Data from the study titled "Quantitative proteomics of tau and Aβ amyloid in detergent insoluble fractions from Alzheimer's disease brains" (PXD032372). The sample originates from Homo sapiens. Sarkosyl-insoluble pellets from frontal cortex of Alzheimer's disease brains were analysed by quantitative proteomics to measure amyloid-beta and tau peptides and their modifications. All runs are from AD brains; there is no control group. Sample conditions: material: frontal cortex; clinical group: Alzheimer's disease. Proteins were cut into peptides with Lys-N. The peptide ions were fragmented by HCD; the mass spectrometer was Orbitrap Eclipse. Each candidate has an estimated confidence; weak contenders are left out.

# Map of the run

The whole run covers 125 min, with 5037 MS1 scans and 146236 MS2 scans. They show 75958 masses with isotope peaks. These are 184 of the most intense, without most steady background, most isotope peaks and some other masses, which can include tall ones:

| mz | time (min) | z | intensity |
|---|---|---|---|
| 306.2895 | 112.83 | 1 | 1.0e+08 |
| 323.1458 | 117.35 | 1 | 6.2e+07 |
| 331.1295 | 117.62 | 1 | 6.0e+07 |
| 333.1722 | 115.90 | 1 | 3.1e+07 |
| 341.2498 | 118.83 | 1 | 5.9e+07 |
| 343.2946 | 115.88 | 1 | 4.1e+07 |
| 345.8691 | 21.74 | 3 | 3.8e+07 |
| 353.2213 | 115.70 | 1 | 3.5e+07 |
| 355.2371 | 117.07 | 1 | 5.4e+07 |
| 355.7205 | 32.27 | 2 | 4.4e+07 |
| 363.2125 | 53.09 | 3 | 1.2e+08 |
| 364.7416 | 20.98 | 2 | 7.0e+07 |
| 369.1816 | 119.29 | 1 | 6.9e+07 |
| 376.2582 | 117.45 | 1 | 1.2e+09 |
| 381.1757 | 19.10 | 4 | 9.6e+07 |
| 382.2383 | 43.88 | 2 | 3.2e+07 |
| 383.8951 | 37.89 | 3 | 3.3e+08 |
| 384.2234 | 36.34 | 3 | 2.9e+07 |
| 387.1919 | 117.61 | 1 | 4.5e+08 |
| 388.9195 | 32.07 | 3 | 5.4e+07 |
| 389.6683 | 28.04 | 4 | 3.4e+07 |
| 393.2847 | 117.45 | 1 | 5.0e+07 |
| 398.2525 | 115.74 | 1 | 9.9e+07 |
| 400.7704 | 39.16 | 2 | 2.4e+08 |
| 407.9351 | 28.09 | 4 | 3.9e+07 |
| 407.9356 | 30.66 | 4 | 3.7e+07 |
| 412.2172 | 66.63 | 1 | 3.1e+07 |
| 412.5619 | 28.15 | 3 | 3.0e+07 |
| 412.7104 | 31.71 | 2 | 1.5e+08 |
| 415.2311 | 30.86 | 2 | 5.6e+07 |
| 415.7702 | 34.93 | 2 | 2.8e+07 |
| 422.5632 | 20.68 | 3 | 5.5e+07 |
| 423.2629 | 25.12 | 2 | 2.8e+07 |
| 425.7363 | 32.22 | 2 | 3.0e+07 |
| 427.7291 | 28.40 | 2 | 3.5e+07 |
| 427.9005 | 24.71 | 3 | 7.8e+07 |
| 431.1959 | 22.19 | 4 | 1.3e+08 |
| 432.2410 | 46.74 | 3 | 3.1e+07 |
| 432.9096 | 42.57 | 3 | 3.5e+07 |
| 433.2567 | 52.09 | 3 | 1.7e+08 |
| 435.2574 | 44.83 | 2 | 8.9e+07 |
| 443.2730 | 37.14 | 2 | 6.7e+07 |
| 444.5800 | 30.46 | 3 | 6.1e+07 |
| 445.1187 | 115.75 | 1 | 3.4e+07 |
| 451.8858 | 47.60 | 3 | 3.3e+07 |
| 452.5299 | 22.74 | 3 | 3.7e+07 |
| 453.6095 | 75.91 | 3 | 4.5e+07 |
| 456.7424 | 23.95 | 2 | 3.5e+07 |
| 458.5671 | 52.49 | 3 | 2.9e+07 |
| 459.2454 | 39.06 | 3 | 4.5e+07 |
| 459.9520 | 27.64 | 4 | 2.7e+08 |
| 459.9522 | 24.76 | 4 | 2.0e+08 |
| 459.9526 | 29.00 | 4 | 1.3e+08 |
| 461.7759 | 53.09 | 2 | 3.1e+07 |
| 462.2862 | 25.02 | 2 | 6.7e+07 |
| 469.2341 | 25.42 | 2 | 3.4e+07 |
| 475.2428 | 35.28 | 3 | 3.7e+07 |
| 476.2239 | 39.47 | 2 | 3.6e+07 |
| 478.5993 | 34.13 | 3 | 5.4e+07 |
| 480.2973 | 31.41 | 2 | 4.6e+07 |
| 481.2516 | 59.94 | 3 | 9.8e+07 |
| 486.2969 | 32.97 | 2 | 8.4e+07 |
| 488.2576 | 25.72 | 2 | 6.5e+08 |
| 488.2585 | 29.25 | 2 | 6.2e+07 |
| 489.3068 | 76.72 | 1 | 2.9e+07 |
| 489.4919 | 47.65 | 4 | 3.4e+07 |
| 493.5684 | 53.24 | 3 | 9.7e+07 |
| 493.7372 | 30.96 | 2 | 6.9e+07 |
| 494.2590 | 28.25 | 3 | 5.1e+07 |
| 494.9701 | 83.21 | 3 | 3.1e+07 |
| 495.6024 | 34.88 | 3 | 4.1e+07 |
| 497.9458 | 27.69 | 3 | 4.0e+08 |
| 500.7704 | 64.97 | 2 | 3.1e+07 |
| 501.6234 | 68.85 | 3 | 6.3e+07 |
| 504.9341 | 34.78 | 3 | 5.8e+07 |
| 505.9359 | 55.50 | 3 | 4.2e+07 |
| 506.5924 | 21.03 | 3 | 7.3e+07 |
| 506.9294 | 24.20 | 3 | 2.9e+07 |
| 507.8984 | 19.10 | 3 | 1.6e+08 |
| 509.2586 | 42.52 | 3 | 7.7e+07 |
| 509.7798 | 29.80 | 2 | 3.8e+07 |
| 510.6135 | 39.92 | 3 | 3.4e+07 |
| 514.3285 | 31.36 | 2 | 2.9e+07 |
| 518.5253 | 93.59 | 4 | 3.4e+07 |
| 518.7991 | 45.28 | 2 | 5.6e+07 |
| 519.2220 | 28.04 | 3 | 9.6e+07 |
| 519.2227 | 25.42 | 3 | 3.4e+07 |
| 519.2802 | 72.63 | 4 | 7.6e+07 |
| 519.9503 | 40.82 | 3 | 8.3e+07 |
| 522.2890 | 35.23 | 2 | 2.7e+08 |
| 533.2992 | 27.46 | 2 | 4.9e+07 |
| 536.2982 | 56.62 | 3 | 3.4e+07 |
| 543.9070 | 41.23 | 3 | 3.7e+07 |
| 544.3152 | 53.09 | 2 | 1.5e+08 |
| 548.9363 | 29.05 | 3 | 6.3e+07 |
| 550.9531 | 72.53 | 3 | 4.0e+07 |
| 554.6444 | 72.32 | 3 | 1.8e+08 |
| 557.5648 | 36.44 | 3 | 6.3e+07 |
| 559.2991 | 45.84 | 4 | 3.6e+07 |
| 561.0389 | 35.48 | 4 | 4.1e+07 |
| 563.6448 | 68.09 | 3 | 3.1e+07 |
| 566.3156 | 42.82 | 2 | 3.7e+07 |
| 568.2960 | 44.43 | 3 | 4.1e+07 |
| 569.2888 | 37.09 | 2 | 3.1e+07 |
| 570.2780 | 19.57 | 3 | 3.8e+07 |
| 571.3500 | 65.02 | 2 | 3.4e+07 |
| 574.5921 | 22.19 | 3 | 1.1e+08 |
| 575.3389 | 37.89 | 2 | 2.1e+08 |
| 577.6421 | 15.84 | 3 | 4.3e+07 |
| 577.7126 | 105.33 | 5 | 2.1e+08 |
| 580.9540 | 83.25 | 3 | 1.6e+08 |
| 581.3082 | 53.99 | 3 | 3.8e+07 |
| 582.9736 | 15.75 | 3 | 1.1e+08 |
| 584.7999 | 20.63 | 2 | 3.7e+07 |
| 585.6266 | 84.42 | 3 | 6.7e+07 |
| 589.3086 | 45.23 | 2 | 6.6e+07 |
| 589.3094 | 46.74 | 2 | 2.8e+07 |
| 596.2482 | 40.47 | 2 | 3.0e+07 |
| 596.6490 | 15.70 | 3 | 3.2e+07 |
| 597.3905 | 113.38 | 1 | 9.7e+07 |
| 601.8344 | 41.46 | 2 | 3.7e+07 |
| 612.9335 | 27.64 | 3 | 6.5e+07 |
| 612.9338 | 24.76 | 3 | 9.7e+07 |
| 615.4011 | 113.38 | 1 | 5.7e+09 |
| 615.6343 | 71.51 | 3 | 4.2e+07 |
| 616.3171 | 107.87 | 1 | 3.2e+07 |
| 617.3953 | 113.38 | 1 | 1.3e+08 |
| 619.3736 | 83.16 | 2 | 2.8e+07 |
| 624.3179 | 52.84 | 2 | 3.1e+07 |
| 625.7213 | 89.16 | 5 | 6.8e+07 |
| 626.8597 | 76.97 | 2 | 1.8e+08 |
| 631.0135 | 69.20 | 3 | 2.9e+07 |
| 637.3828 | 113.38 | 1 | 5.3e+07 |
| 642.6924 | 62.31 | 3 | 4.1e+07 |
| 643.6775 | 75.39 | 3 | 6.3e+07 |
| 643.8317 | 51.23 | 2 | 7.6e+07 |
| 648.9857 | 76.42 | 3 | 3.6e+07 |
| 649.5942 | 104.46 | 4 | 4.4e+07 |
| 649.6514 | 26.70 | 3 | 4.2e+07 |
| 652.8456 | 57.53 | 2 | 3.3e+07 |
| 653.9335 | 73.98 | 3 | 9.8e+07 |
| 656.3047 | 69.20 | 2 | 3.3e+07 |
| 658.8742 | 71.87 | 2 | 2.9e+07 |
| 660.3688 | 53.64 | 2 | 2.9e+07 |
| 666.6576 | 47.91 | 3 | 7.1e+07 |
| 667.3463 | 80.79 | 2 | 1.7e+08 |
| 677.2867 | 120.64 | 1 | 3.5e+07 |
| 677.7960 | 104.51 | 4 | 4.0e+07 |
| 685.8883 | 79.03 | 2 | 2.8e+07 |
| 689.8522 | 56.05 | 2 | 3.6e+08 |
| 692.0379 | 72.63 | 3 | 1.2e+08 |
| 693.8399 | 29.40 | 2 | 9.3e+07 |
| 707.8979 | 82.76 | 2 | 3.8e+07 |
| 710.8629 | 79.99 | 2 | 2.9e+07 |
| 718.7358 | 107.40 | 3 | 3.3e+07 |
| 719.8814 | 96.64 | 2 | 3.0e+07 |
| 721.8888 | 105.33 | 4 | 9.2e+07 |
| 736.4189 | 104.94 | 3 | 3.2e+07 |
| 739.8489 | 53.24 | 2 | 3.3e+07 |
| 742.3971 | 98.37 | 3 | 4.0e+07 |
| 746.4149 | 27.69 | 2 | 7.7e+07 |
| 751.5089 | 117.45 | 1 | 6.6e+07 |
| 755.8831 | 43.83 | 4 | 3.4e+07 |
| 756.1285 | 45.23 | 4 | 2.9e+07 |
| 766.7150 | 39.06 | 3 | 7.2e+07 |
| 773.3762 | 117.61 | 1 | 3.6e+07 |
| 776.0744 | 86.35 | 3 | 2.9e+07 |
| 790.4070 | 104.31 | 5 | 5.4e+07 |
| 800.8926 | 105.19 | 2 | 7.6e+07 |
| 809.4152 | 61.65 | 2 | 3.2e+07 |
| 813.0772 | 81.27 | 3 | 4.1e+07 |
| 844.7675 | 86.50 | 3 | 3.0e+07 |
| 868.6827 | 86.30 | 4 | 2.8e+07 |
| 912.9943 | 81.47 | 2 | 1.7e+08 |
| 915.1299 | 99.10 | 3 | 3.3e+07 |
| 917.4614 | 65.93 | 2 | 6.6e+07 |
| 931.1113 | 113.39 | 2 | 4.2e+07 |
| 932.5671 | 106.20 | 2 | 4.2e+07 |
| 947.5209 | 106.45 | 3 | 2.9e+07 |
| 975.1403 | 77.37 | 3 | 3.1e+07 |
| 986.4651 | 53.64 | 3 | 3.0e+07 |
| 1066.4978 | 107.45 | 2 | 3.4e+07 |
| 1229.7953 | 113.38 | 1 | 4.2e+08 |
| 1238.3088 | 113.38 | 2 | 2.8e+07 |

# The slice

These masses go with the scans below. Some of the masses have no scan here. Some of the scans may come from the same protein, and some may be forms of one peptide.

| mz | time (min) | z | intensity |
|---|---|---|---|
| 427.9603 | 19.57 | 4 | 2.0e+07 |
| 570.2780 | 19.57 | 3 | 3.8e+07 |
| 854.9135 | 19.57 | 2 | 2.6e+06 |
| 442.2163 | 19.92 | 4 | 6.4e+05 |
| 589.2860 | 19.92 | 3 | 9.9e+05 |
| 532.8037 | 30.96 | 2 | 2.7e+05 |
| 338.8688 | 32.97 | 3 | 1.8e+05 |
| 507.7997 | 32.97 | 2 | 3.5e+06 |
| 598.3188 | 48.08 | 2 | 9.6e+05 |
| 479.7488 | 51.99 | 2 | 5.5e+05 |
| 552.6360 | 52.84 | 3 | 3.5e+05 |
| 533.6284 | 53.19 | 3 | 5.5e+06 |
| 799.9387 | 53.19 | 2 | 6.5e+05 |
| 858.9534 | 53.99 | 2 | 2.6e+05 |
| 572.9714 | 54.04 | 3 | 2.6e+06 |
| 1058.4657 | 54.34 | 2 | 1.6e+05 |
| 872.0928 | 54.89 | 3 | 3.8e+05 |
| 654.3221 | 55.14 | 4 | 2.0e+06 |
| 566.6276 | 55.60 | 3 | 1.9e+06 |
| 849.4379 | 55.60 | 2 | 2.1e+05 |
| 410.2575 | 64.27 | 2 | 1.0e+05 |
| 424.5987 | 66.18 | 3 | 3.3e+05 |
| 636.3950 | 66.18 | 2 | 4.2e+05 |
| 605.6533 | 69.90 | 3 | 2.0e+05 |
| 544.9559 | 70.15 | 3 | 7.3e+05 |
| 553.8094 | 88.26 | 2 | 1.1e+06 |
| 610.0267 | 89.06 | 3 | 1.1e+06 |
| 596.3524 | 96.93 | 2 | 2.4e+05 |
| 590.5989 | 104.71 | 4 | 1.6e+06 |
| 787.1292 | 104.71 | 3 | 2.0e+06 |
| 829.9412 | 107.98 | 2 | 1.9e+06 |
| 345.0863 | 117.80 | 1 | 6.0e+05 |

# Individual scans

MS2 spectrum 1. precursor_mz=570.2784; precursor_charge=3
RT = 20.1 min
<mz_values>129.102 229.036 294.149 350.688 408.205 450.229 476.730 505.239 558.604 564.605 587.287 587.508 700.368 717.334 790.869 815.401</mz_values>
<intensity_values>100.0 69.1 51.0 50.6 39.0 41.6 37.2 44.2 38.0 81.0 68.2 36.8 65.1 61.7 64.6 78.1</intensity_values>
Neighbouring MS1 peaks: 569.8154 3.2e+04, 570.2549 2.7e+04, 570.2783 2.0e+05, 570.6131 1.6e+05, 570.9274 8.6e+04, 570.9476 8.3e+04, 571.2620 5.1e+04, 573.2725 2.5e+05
Candidates:
- KEEQELHDIHSTRS (highly likely)
From: Neuronal membrane glycoprotein M6-a (GPM6A, P51674)
Fragment matches:
294.149  y5 2+
350.688  y6 2+
408.205  y7 2+
450.229  y4
476.730  y8 2+
505.239  b8 2+
564.605  precursor-NH3 3+
587.287  y5
700.368  y6
717.334  y12-H2O 2+
790.869  y13 2+
815.401  y7

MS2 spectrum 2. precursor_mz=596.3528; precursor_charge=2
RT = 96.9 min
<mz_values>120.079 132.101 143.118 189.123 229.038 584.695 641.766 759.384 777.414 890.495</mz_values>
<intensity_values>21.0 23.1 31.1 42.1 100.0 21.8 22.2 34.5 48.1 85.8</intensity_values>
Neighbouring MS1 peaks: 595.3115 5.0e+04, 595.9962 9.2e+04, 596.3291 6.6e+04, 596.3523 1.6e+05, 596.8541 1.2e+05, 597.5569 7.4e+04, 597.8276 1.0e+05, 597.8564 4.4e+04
Candidates:
- KLFTAESLIGL (highly likely)
From: Coatomer subunit delta (ARCN1, P48444)
Fragment matches:
120.079  Imm-F
132.101  y1
189.123  y2
777.414  b7
890.495  b8

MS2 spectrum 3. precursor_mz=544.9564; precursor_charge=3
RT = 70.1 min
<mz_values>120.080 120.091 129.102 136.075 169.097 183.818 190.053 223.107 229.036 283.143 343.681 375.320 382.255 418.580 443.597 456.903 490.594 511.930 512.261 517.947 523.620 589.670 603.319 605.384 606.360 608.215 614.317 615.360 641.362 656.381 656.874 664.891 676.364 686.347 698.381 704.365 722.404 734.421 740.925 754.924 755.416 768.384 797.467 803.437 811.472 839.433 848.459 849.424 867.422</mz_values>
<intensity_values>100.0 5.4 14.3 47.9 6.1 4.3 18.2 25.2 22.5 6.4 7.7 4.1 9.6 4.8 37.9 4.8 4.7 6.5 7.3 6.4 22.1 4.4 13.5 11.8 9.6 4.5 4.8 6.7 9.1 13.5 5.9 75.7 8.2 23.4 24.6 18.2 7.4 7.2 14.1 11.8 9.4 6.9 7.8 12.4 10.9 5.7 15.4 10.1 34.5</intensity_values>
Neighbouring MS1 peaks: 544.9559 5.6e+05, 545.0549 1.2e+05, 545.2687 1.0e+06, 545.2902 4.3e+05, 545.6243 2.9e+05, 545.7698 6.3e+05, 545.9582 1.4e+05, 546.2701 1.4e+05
Candidates:
- [Acetyl]-M[Oxidation]DPRKVNELRAFV (highly likely)
From: Hsc70-interacting protein (ST13, P50502) (or a close relative)
Fragment matches:
120.080  Imm-F
190.053  b1
382.255  int PRK
443.597  y11 3+
523.620  precursor-CH4SO 3+
605.384  y5
656.381  y11-NH3 2+
664.891  y11 2+
722.404  y12 2+
734.421  y6
848.459  y7

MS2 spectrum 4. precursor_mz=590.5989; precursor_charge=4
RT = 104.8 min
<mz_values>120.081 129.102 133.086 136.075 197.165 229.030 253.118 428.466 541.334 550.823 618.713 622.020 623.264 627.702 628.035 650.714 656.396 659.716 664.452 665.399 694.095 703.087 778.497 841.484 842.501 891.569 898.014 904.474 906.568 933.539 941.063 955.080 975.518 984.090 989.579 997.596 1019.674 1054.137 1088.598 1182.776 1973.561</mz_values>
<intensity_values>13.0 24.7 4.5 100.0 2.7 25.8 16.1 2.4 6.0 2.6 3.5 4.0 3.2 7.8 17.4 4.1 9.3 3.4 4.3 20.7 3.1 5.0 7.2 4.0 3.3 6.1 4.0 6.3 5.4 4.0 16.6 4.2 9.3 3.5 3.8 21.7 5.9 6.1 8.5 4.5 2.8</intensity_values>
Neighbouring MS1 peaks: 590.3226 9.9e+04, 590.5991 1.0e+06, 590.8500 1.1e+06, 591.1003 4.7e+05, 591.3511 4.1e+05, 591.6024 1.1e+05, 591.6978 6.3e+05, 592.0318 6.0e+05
Candidates:
- KAIDLFTDAIKLNPRLAILYA (highly likely)
From: Hsc70-interacting protein (ST13, P50502) (or a close relative)
Fragment matches:
120.081  Imm-F
136.075  Imm-Y
253.118  y2
541.334  b5
627.702  b17 3+
628.035  b17 3+ M+1
656.396  b12-H2O 2+
664.452  int PRLAIL
665.399  b12 2+
703.087  b19 3+
904.474  b8
941.063  b17 2+
975.518  b9
997.596  b18 2+
1054.137  b19 2+
1088.598  b10

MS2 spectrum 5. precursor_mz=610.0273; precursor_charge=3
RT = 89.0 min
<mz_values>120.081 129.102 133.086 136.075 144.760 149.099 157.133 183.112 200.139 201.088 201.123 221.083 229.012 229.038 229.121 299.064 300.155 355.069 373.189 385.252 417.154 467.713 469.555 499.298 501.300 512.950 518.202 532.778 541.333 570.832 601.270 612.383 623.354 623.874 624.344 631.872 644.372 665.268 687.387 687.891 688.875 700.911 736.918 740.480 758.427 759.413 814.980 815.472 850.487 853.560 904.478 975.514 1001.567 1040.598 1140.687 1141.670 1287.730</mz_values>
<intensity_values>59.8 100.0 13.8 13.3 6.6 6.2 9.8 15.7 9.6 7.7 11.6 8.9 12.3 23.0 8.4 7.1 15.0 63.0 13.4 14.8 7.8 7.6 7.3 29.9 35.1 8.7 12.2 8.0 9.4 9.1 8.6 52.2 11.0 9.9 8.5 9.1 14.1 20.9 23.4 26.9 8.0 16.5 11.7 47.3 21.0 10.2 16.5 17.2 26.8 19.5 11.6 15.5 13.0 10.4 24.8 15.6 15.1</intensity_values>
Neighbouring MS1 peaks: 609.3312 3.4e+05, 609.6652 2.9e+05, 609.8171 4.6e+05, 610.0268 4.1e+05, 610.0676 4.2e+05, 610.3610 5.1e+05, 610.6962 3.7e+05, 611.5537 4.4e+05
Compared with scan 4, this peptide measures about 531.31 Da lighter. Shared peaks include that scan's b5, b8 and b9.
Candidates:
- KAIDLFTDAIKLNPRL (almost certain)
From: Hsc70-interacting protein (ST13, P50502) (or a close relative)
Fragment matches:
120.081  Imm-F
183.112  b2-NH3
200.139  b2
300.155  int AID
385.252  y3
499.298  y4
541.333  b5
570.832  y10 2+
612.383  y5
644.372  y11 2+
700.911  y12 2+
740.480  y6
758.427  y13 2+
814.980  y14 2+
850.487  y15 2+
853.560  y7
904.478  b8
975.514  b9
1140.687  y10
1287.730  y11

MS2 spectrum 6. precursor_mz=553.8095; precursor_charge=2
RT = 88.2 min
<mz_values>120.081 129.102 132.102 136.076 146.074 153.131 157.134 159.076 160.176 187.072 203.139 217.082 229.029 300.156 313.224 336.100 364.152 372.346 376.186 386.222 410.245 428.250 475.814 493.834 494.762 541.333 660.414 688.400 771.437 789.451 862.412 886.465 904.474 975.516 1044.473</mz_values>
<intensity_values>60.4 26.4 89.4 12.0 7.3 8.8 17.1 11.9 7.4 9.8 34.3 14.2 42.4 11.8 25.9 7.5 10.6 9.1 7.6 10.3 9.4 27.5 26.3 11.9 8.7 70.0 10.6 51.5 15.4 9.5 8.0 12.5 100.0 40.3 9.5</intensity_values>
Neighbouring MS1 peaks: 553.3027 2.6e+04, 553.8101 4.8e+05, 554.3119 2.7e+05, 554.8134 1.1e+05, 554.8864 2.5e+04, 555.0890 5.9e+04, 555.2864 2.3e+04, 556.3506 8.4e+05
Against scan 5, this peptide measures about 721.46 Da lighter. Shared peaks include scan 5's b5, b8 and b9. Shifted by that mass: that scan's y7 to 132.102 (y1 here).
Candidates:
- KAIDLFTDAI (almost certain)
From: Hsc70-interacting protein (ST13, P50502) (or a close relative)
Fragment matches:
120.081  Imm-F
132.102  y1
159.076  int DA-CO
187.072  int DA
203.139  y2
217.082  int TD
300.156  y3-H2O
313.224  b3
364.152  int FTD
376.186  int DLF
386.222  b7-H2O 2+
410.245  b4-H2O
428.250  b4
541.333  b5
688.400  b6
771.437  b7-H2O
789.451  b7
886.465  b8-H2O
904.474  b8
975.516  b9

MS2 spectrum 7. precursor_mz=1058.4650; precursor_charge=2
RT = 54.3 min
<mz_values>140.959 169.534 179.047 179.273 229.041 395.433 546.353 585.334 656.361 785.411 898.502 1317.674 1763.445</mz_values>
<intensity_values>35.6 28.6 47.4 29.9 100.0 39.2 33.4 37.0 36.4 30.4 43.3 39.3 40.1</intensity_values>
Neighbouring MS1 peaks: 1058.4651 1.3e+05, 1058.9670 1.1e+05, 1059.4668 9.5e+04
Candidates:
- KVSQAAAELQQYC[Carbamidomethyl]M[Oxidation]QNAC[Carbamidomethyl] (highly likely)
From: Guanine nucleotide-binding protein G(I)/G(S)/G(O) subunit gamma-10 (GNG10, P50151)
Fragment matches:
179.047  y1
585.334  b6
785.411  b8
898.502  b9
1317.674  b12

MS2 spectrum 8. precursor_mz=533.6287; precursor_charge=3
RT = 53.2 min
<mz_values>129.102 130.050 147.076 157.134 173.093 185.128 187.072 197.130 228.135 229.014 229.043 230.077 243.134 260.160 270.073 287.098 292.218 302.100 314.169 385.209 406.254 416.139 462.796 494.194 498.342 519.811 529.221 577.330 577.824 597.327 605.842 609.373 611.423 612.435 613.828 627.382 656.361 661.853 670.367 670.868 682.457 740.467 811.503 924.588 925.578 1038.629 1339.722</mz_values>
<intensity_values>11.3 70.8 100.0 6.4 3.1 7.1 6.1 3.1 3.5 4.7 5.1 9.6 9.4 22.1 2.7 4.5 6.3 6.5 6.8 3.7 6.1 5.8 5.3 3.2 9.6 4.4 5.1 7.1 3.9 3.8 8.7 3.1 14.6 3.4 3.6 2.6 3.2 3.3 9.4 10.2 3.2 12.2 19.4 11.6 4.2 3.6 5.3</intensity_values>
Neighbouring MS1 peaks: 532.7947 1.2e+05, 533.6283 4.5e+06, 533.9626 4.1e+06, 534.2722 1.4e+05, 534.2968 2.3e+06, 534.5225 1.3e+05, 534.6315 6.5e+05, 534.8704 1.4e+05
Candidates:
- KKVAAIEALNDGELQ (almost certain)
From: Hsc70-interacting protein (ST13, P50502) (or a close relative)
Fragment matches:
129.102  b2 2+
130.050  y1-NH3
147.076  y1
157.134  int AI-CO
185.128  int AI
187.072  int GE
228.135  int LN
230.077  int ND
243.134  y2-NH3
260.160  y2
287.098  int NDG
302.100  int DGE
314.169  int AIE
385.209  int AAIE
406.254  b8 2+
416.139  int NDGE
462.796  b9 2+
498.342  b5
577.330  b11 2+
597.327  b12-NH3 2+
605.842  b12 2+
611.423  b6
661.853  b13-NH3 2+
670.367  b13 2+
670.868  b13 2+ M+1
740.467  b7
811.503  b8
924.588  b9
1038.629  b10
1339.722  b13

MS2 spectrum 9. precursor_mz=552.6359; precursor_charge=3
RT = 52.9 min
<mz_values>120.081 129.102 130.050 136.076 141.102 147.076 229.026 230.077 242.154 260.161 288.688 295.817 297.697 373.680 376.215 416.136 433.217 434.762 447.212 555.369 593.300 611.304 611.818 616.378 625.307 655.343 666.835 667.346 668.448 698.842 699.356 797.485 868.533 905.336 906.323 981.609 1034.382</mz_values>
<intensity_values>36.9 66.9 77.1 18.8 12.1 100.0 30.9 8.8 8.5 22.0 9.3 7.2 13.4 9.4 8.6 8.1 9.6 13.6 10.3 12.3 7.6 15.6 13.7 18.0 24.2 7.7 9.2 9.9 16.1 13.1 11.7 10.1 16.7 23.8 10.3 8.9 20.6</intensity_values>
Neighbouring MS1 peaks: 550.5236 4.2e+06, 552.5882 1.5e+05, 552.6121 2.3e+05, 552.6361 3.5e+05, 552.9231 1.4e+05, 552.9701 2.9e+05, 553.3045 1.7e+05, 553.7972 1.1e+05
Compared with scan 8, this peptide measures about 57.02 Da heavier. The peaks in common include that scan's y1 and y2. Moved by the same mass, divided by the ion's charge: that scan's b5 to 555.369, b6 to 668.448, b7 to 797.485, b8 to 868.533, b8 2+ to 434.762.
Candidates:
- KK[Carbamidomethyl]VAAIEALNDGELQ (about even)
- [Carbamidomethyl]-KKVAAIEALNDGELQ (less likely)
From: Hsc70-interacting protein (ST13, P50502) (or a close relative), if the peptide is right
Fragment matches (first sequence):
130.050  y1-NH3
147.076  y1
260.161  y2
434.762  b8 2+
555.369  b5
668.448  b6
797.485  b7
868.533  b8
981.609  b9

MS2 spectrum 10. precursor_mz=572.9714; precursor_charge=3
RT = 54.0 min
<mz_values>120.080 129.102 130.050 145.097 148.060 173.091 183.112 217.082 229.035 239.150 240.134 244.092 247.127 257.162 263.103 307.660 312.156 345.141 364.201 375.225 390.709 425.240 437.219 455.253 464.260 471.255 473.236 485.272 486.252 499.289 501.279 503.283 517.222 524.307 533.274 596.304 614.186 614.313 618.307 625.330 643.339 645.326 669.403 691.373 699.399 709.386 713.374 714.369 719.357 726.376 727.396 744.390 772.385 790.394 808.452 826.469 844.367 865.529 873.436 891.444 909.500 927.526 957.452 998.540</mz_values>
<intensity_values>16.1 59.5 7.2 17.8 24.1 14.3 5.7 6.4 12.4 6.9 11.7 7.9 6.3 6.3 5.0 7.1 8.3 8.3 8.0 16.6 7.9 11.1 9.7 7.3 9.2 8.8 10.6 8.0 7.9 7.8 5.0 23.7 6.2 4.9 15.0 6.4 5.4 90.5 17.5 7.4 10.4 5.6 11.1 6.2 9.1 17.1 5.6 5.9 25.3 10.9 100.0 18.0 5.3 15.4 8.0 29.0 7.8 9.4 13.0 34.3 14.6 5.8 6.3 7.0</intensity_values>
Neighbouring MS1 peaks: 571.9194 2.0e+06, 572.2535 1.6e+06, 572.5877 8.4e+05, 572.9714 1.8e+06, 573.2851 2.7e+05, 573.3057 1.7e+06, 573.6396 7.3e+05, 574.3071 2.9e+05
Candidates:
- KSSPVDLVTATDQKVE (almost certain)
From: Inositol monophosphatase 1 (IMPA1, P29218)
Fragment matches:
130.050  y1-H2O
145.097  int TA-CO
148.060  y1
173.091  int TA
217.082  int TD
244.092  int DQ
247.127  y2
257.162  int QK
307.660  b6 2+
312.156  int PVD
345.141  int TDQ
364.201  b7 2+
375.225  y3
425.240  int PVDL
437.219  y8-H2O 2+
455.253  b9-H2O 2+
464.260  b9 2+
471.255  int DQKV
473.236  int TDQK
485.272  y4-H2O
486.252  y4-NH3
499.289  b5
503.283  y4
524.307  int PVDLV
596.304  b6-H2O
614.313  b6
618.307  y5
699.399  a7
709.386  b7-H2O
719.357  y6
727.396  b7
772.385  y7-H2O
790.394  y7
808.452  b8-H2O
826.469  b8
873.436  y8-H2O
891.444  y8
909.500  b9-H2O
927.526  b9
998.540  b10

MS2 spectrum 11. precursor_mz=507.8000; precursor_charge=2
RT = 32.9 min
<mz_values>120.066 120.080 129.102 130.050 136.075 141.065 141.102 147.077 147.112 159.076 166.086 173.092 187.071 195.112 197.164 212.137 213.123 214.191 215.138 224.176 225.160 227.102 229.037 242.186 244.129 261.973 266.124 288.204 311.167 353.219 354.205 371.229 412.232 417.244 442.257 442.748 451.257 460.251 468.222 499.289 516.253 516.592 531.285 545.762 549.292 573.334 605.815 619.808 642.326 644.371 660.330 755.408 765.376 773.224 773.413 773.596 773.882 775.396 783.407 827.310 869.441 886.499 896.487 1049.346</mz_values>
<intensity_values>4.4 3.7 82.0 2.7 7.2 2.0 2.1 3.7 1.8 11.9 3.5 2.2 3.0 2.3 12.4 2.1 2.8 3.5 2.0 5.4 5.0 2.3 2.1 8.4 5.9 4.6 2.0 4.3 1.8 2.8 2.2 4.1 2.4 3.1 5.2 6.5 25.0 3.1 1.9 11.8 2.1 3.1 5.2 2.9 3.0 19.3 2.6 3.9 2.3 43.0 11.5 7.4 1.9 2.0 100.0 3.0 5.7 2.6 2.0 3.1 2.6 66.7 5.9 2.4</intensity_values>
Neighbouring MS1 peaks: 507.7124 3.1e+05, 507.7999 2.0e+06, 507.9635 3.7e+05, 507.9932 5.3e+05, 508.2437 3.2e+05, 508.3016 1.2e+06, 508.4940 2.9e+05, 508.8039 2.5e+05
Candidates:
- KLEAGVERI (almost certain)
From: Guanine nucleotide-binding protein G(I)/G(S)/G(O) subunit gamma-10 (GNG10, P50151)
Fragment matches:
213.123  b4-NH3 2+
214.191  a2
224.176  b2-H2O
225.160  b2-NH3
242.186  b2
288.204  y2
353.219  b3-H2O
354.205  b3-NH3
371.229  b3
417.244  y3
442.257  b8 2+
499.289  b5
573.334  y5
644.371  y6
755.408  y7-H2O
773.413  y7
886.499  y8

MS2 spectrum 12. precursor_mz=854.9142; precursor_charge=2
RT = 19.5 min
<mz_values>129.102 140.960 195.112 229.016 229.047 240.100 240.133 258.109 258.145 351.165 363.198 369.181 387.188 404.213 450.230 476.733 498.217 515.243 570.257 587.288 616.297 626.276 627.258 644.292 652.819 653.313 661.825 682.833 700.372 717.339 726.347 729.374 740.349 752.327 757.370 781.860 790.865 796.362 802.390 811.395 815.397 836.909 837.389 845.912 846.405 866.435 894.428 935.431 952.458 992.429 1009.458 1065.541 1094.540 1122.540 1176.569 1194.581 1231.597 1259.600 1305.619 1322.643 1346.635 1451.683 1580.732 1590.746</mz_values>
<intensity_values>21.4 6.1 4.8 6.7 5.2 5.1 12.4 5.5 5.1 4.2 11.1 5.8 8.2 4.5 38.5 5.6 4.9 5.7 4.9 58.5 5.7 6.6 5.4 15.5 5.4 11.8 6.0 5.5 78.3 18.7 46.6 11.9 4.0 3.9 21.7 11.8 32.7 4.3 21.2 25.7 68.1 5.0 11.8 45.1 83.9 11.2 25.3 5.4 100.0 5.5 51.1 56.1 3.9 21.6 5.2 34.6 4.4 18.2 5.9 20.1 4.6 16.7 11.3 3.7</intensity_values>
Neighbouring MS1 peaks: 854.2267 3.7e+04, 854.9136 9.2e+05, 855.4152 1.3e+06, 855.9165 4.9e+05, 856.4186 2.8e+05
Same neutral mass as scan 1, in a different charge state. Recurring here: scan 1's y4, y5, y6, y7, y8 2+ and y13 2+.
Candidates:
- KEEQELHDIHSTRS (almost certain)
From: Neuronal membrane glycoprotein M6-a (GPM6A, P51674)
Fragment matches:
240.100  int EQ-H2O
240.133  b2-H2O
258.109  int EQ
258.145  b2
363.198  y3
387.188  b3
450.230  y4
476.733  y8 2+
498.217  b4-NH3
515.243  b4
570.257  y5-NH3
587.288  y5
616.297  a5
626.276  b5-H2O
627.258  b5-NH3
644.292  b5
652.819  y11-H2O 2+
653.313  y11-NH3 2+
661.825  y11 2+
700.372  y6
717.339  y12-H2O 2+
726.347  y12 2+
729.374  a6
740.349  b6-NH3
757.370  b6
781.860  y13-H2O 2+
790.865  y13 2+
802.390  b13 2+
815.397  y7
845.912  precursor-H2O 2+
846.405  precursor-NH3 2+
866.435  a7
894.428  b7
935.431  y8-NH3
952.458  y8
992.429  b8-NH3
1009.458  b8
1065.541  y9
1094.540  a9
1122.540  b9
1176.569  y10-H2O
1194.581  y10
1231.597  a10
1259.600  b10
1305.619  y11-NH3
1322.643  y11
1346.635  b11
1451.683  y12
1580.732  y13

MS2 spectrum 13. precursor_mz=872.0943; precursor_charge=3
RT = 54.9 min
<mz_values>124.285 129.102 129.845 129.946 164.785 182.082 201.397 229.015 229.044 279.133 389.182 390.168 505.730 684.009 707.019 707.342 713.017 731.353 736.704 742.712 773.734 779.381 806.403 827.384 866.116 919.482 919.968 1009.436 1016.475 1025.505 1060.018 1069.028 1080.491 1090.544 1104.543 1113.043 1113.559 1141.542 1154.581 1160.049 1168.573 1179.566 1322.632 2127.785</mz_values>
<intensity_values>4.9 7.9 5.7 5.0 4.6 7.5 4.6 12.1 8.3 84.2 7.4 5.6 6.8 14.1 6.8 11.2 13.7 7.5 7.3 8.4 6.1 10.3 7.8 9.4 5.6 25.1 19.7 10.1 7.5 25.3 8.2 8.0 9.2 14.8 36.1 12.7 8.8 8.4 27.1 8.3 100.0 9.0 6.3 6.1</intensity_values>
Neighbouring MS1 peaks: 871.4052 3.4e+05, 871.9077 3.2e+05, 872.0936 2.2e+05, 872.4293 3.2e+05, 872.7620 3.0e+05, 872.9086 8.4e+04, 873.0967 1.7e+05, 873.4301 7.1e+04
Candidates:
- KPNAAIRDC[Carbamidomethyl]DRAIEINPDSAQPY (highly likely)
From: Hsc70-interacting protein (ST13, P50502) (or a close relative)
Fragment matches:
182.082  y1
279.133  y2
389.182  y3-H2O
390.168  y3-NH3
919.482  b16 2+
1025.505  b18 2+
1060.018  b19-H2O 2+
1069.028  b19 2+
1104.543  b20 2+
1141.542  b10
1160.049  b21-NH3 2+
1168.573  b21 2+

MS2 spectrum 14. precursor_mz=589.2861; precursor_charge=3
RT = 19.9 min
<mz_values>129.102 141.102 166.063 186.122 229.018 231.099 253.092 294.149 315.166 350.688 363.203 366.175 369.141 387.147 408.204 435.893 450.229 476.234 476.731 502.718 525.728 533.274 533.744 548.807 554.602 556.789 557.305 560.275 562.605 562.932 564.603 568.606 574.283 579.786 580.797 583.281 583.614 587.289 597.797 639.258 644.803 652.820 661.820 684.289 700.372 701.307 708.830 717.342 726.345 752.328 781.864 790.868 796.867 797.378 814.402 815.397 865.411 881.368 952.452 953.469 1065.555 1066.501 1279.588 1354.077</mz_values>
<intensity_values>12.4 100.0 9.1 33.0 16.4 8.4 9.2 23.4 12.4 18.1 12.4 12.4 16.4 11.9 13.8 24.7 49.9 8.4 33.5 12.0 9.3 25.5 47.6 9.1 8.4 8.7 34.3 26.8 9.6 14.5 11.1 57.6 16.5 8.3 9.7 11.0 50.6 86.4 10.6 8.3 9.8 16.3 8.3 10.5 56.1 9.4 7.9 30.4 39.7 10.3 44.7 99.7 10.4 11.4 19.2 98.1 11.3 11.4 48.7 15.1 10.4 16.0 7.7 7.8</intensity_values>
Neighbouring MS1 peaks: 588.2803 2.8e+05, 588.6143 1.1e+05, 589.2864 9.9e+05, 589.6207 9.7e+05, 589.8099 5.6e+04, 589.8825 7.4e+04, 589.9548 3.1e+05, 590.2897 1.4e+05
Against scan 12, this peptide measures about 57.02 Da heavier. Shared peaks include that scan's y6, y7, y8, y8 2+, y9, y11 2+, y12 2+ and y13 2+. Moved by the same mass: that scan's b2 to 315.166, b5 to 701.307, b6 to 814.402, b8 to 1066.501.
Candidates:
- K[Carbamidomethyl]EEQELHDIHSTRS (more likely than not)
- [Carbamidomethyl]-KEEQELHDIHSTRS (less likely)
From: Neuronal membrane glycoprotein M6-a (GPM6A, P51674)
Fragment matches (first sequence):
253.092  int HD
294.149  y5 2+
315.166  b2
350.688  y6 2+
363.203  y3
366.175  int LHD
408.204  y7 2+
450.229  y4
476.234  b7 2+
476.731  y8 2+
533.274  y9 2+
533.744  b8 2+
583.281  precursor-H2O 3+
583.614  precursor-NH3 3+
587.289  y5
597.797  y10 2+
652.820  y11-H2O 2+
661.820  y11 2+
684.289  b5-NH3
700.372  y6
701.307  b5
717.342  y12-H2O 2+
726.345  y12 2+
781.864  y13-H2O 2+
790.868  y13 2+
797.378  b6-NH3
814.402  b6
815.397  y7
952.452  y8
1065.555  y9
1066.501  b8

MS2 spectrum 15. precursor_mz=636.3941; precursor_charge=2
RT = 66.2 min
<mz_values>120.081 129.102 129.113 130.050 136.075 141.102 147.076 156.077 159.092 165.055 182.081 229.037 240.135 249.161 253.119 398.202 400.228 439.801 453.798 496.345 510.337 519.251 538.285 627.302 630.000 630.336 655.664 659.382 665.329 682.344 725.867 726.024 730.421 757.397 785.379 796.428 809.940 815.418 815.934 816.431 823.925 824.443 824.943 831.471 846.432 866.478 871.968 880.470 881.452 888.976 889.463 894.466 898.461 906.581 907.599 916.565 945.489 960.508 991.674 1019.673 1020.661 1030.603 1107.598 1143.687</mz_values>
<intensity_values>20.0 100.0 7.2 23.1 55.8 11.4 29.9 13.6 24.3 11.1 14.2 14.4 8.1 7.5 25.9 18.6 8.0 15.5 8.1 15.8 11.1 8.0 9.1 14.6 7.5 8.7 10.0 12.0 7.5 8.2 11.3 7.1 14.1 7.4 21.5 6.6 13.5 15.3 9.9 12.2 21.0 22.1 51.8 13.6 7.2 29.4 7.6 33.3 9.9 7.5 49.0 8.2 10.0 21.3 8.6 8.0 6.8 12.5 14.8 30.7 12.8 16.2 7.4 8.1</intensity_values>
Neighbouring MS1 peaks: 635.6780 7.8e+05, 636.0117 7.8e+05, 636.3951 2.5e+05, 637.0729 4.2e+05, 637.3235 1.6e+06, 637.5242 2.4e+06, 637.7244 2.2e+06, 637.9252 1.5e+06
Relative to scan 4, this peptide measures about 1087.59 Da lighter. Recurring here: scan 4's y2. Shifted by that mass, divided by the ion's charge: scan 4's b18 2+ to 453.798 (b8 2+ here), b19 2+ to 510.337 (b9 2+ here).
Candidates:
- KLNPRLAILYA (almost certain)
From: Hsc70-interacting protein (ST13, P50502) (or a close relative)
Fragment matches:
129.113  Imm-R
136.075  Imm-Y
253.119  y2
453.798  b8 2+
510.337  b9 2+
906.581  b8
916.565  y8
991.674  a9
1019.673  b9
1030.603  y9
1143.687  y10
Probably mixed in: KEGVREVFETATRAALQ [z=3] - y1 147.076, y6 659.382, y7 730.421, y8 831.471, y9 960.508

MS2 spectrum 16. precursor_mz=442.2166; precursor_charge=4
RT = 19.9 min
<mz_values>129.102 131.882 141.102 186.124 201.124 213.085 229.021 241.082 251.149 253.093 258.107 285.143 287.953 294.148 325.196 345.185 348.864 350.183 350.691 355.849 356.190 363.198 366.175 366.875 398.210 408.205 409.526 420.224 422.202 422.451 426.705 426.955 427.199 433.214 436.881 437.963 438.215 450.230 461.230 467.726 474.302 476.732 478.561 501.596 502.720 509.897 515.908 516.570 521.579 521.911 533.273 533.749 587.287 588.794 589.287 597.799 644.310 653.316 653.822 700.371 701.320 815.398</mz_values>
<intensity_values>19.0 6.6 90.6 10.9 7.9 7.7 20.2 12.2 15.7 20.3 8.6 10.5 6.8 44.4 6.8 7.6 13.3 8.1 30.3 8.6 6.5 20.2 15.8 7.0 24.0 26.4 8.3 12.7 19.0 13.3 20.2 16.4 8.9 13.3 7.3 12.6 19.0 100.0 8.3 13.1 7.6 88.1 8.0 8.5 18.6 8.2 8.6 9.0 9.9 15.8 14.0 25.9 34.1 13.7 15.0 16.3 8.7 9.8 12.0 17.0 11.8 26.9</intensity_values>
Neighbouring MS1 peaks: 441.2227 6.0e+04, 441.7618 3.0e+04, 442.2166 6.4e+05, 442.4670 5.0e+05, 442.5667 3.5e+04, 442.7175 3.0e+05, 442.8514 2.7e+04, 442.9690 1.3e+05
Candidates:
- [Carbamidomethyl]-KEEQELHDIHSTRS (less likely)
- K[Carbamidomethyl]EEQELHDIHSTRS (less likely)
- KE[Carbamidomethyl]EQELHDIHSTRS (less likely)
- KEE[Carbamidomethyl]QELHDIHSTRS (less likely)
From: Neuronal membrane glycoprotein M6-a (GPM6A, P51674)
Fragment matches (first sequence):
186.124  b1
251.149  int LH
253.093  int HD
258.107  int EQ
285.143  y5-H2O 2+
294.148  y5 2+
345.185  y3-H2O
350.691  y6 2+
355.849  y9 3+
363.198  y3
366.175  int LHD
408.205  y7 2+
437.963  precursor-NH3 4+
438.215  precursor-NH3 4+ M+1
450.230  y4
467.726  y8-H2O 2+
476.732  y8 2+
533.273  y9 2+
533.749  b8 2+
587.287  y5
588.794  y10-H2O 2+
589.287  y10-NH3 2+
597.799  y10 2+
653.316  y11-NH3 2+
653.822  y11-NH3 2+ M+1
700.371  y6
815.398  y7

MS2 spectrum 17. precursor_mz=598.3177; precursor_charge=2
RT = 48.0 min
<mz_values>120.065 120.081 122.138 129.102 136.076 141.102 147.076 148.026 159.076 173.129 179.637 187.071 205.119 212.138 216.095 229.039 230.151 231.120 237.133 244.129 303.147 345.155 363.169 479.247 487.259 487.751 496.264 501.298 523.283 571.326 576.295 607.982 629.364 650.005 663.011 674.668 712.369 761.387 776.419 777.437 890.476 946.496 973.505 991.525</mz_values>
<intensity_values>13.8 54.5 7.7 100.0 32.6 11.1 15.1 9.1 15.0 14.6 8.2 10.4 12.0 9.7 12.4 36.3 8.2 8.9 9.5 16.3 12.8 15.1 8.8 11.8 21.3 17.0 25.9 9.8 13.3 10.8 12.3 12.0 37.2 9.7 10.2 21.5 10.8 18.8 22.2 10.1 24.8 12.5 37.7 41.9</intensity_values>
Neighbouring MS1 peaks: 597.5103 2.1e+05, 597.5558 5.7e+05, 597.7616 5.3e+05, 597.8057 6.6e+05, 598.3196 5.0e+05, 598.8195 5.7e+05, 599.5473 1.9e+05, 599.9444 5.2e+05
Candidates:
- KTGTLQFNTVS (almost certain)
From: Junctional adhesion molecule B (JAM2, P57087)
Fragment matches:
120.081  Imm-F
205.119  y2
212.138  b2-H2O
230.151  b2
345.155  int FNT-H2O
363.169  int FNT
487.259  b9-H2O 2+
487.751  b9-NH3 2+
496.264  b9 2+
501.298  b5
629.364  b6
890.476  b8
973.505  b9-H2O
991.525  b9

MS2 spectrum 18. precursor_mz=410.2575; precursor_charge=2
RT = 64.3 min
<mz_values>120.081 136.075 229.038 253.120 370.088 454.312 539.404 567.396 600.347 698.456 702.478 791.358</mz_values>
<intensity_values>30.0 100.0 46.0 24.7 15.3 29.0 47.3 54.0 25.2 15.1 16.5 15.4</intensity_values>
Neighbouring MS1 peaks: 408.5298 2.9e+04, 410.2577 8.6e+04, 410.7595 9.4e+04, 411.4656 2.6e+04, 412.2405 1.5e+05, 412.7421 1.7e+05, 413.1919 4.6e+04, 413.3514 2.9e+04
Candidates:
- RLAILYA (about even)
From: Hsc70-interacting protein (ST13, P50502) (or a close relative), if the peptide is right
Fragment matches:
136.075  Imm-Y
253.120  y2
454.312  b4
539.404  a5
567.396  b5

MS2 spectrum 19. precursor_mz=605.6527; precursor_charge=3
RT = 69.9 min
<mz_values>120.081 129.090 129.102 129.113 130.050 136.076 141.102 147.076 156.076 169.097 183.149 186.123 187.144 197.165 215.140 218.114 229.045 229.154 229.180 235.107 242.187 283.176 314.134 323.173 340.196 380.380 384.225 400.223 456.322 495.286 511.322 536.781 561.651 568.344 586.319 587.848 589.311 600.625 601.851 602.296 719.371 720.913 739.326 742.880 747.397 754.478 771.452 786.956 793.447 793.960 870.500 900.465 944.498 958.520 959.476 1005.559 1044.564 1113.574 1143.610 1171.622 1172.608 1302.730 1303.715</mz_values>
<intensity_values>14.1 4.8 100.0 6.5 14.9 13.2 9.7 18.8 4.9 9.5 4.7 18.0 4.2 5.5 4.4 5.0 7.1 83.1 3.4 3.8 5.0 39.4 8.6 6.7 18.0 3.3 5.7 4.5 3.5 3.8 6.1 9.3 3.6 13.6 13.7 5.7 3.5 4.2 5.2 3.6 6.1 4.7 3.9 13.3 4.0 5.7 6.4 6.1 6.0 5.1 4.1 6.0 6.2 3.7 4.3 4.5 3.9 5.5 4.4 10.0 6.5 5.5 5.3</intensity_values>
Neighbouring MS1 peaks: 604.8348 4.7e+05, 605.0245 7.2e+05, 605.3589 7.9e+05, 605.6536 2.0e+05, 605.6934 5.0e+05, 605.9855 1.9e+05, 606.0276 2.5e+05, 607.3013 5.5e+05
Candidates:
- KC[Carbamidomethyl]DLRSAIQVPTDLAQ (highly likely)
From: Ras-related protein Rab-33B (RAB33B, Q9H082)
Fragment matches:
129.113  Imm-R
130.050  y1-NH3
147.076  y1
218.114  y2
536.781  b9 2+
586.319  b10 2+
742.880  b13 2+
944.498  b8
1171.622  b10

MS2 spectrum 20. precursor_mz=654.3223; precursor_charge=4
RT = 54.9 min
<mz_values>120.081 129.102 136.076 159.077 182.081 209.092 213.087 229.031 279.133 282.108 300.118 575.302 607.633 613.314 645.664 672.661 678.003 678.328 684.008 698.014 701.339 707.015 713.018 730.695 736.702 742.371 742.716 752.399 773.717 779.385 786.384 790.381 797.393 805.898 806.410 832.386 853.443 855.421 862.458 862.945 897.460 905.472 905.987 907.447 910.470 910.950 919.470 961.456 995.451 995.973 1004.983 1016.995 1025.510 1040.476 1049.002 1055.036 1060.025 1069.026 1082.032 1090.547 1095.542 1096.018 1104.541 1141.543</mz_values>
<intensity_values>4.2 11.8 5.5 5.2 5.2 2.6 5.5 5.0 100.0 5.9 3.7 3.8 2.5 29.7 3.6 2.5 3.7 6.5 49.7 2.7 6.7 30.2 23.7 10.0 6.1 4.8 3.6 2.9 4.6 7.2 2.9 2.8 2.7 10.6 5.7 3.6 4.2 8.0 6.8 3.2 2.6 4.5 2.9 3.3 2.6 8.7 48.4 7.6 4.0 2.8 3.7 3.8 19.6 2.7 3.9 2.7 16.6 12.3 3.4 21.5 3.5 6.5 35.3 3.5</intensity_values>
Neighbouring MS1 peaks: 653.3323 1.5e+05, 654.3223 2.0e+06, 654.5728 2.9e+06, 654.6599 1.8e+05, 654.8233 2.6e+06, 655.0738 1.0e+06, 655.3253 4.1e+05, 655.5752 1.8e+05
Same neutral mass as scan 13, at another charge and at about the same time. Recurring here: scan 13's b10, b16 2+, b18 2+, b19 2+, b20 2+, y1 and y2.
Candidates:
- KPNAAIRDC[Carbamidomethyl]DRAIEINPDSAQPY (highly likely)
From: Hsc70-interacting protein (ST13, P50502) (or a close relative)
Fragment matches:
136.076  Imm-Y
159.077  int SA
182.081  y1
213.087  int PD
279.133  y2
282.108  int PDS-H2O
300.118  int PDS
575.302  b15 3+
613.314  b16 3+
645.664  b17 3+
684.008  b18 3+
713.018  b19 3+
736.702  b20 3+
779.385  b21 3+
797.393  b14-NH3 2+
805.898  b14 2+
853.443  b15-H2O 2+
862.458  b15 2+
910.470  b16-H2O 2+
910.950  b16-NH3 2+
919.470  b16 2+
1016.995  b18-NH3 2+
1025.510  b18 2+
1060.025  b19-H2O 2+
1069.026  b19 2+
1095.542  b20-H2O 2+
1096.018  b20-NH3 2+
1104.541  b20 2+
1141.543  b10

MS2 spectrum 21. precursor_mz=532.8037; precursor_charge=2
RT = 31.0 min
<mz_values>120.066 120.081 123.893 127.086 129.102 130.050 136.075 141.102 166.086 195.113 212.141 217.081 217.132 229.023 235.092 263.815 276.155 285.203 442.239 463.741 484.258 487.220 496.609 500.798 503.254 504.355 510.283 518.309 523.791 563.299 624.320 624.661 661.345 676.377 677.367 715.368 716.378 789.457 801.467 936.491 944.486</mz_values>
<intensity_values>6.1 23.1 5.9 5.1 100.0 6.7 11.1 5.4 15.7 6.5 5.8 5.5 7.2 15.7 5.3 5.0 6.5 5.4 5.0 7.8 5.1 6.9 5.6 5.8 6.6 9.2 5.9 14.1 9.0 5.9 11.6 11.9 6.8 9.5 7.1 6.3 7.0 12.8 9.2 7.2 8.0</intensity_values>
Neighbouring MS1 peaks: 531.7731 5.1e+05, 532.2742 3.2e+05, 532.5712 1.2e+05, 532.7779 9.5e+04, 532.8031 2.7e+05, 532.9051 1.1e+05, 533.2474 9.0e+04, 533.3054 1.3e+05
Candidates:
- KM[Oxidation]LISSIKE (highly likely)
From: Inositol monophosphatase 1 (IMPA1, P29218)
Fragment matches:
130.050  y1-H2O
212.141  b2-CH4SO
276.155  y2
523.791  precursor-H2O 2+
563.299  y5
676.377  b6
789.457  b7
936.491  y8

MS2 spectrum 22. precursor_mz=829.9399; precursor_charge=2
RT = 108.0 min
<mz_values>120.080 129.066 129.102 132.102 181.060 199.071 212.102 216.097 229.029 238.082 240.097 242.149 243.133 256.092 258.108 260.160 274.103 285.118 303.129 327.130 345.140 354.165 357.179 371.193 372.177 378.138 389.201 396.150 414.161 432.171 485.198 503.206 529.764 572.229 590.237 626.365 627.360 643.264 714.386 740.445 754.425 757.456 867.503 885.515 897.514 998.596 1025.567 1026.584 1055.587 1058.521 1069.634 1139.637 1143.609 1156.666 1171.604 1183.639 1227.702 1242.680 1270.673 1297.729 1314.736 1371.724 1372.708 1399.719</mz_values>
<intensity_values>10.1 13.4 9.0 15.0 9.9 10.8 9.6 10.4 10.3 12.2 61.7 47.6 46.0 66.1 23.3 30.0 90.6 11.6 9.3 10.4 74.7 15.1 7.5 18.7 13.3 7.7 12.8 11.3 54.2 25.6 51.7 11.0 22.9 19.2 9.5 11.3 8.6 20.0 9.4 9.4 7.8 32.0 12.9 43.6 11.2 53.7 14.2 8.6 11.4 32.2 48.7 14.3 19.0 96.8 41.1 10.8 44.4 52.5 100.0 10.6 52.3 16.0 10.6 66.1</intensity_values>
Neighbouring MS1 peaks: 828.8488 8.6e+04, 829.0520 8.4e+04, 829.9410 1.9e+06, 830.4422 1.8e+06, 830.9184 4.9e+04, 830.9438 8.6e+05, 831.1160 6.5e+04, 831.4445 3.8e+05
Candidates:
- [Acetyl]-SSGASASALQRLVEQL (almost certain)
From: Guanine nucleotide-binding protein G(I)/G(S)/G(O) subunit gamma-10 (GNG10, P50151)
Fragment matches:
129.066  int GA
132.102  y1
199.071  b2-H2O
216.097  int SGA
240.097  int EQ-H2O
242.149  y2-H2O
243.133  y2-NH3
256.092  b3-H2O
258.108  int EQ
260.160  y2
274.103  b3
303.129  int SGAS
327.130  b4-H2O
345.140  b4
357.179  int VEQ
371.193  y3-H2O
372.177  y3-NH3
389.201  y3
414.161  b5-H2O
432.171  b5
485.198  b6-H2O
503.206  b6
529.764  b11 2+
572.229  b7-H2O
590.237  b7
643.264  b8-H2O
757.456  y6
867.503  y7-H2O
885.515  y7
998.596  y8
1058.521  b11
1069.634  y9
1139.637  y10-NH3
1143.609  a12
1156.666  y10
1171.604  b12
1227.702  y11
1242.680  a13
1270.673  b13
1314.736  y12
1371.724  a14
1399.719  b14

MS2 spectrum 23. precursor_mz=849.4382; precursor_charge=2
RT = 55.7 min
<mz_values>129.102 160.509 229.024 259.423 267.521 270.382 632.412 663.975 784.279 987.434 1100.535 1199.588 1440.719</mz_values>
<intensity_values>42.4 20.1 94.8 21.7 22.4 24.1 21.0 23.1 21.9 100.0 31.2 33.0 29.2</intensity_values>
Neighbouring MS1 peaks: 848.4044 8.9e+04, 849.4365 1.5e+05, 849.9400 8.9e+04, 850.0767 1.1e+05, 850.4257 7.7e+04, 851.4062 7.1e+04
Candidates:
- KEIQVIPLQRDDED (highly likely)
From: Inositol monophosphatase 1 (IMPA1, P29218)
Fragment matches:
987.434  y8
1100.535  y9
1199.588  y10
1440.719  y12

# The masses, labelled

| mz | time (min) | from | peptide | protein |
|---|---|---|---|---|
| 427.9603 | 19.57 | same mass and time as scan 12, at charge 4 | KEEQELHDIHSTRS | GPM6A |
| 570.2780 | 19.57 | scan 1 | KEEQELHDIHSTRS | GPM6A |
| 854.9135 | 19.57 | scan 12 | KEEQELHDIHSTRS | GPM6A |
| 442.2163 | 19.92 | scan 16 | [Carbamidomethyl]-KEEQELHDIHSTRS (site uncertain) | GPM6A |
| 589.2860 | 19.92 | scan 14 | K[Carbamidomethyl]EEQELHDIHSTRS (site uncertain) | GPM6A |
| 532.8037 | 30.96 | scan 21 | KM[Oxidation]LISSIKE | IMPA1 |
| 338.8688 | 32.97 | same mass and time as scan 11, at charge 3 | KLEAGVERI | GNG10 |
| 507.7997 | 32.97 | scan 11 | KLEAGVERI | GNG10 |
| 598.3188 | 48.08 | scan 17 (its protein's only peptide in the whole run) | KTGTLQFNTVS | JAM2 (rests on one peptide) |
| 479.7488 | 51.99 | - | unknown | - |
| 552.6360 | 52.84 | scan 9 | KK[Carbamidomethyl]VAAIEALNDGELQ (uncertain) | ST13 (or a close relative), if the peptide is right |
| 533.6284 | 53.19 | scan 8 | KKVAAIEALNDGELQ | ST13 (or a close relative) |
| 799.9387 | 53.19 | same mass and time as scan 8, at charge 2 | KKVAAIEALNDGELQ | ST13 (or a close relative) |
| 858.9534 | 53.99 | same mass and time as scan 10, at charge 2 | KSSPVDLVTATDQKVE | IMPA1 |
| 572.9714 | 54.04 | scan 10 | KSSPVDLVTATDQKVE | IMPA1 |
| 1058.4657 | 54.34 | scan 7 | KVSQAAAELQQYC[Carbamidomethyl]M[Oxidation]QNAC[Carbamidomethyl] | GNG10 |
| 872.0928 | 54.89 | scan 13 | KPNAAIRDC[Carbamidomethyl]DRAIEINPDSAQPY | ST13 (or a close relative) |
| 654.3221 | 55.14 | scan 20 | KPNAAIRDC[Carbamidomethyl]DRAIEINPDSAQPY | ST13 (or a close relative) |
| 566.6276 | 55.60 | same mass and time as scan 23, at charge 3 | KEIQVIPLQRDDED | IMPA1 |
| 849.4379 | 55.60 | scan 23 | KEIQVIPLQRDDED | IMPA1 |
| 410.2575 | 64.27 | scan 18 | RLAILYA (only a guess) | ST13 (or a close relative), if the peptide is right |
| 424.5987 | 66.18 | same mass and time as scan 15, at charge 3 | KLNPRLAILYA | ST13 (or a close relative) |
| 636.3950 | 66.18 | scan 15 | KLNPRLAILYA | ST13 (or a close relative) |
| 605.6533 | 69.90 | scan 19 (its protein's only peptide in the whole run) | KC[Carbamidomethyl]DLRSAIQVPTDLAQ | RAB33B (rests on one peptide) |
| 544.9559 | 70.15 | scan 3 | [Acetyl]-M[Oxidation]DPRKVNELRAFV | ST13 (or a close relative) |
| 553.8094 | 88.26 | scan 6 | KAIDLFTDAI | ST13 (or a close relative) |
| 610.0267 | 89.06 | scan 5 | KAIDLFTDAIKLNPRL | ST13 (or a close relative) |
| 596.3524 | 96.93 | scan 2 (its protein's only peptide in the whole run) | KLFTAESLIGL | ARCN1 (rests on one peptide) |
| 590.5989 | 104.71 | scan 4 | KAIDLFTDAIKLNPRLAILYA | ST13 (or a close relative) |
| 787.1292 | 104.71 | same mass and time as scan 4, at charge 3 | KAIDLFTDAIKLNPRLAILYA | ST13 (or a close relative) |
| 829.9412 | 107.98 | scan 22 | [Acetyl]-SSGASASALQRLVEQL | GNG10 |
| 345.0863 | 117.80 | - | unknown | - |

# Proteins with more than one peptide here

- Scans 3, 4, 5, 6, 8, 13, 15 and 20: 7 peptides of Hsc70-interacting protein (ST13, P50502). These scans cover residues 1-13, 117-152 and 163-185 of its 369 residues. Each could also come from a close relative. Scans 9 and 18 may belong here too.
- Scans 7, 11 and 22: 3 peptides of Guanine nucleotide-binding protein G(I)/G(S)/G(O) subunit gamma-10 (GNG10, P50151). These scans cover residues 2-44 of its 68 residues.
- Scans 10, 21 and 23: 3 peptides of Inositol monophosphatase 1 (IMPA1, P29218). These scans cover residues 36-60 and 264-277 of its 277 residues.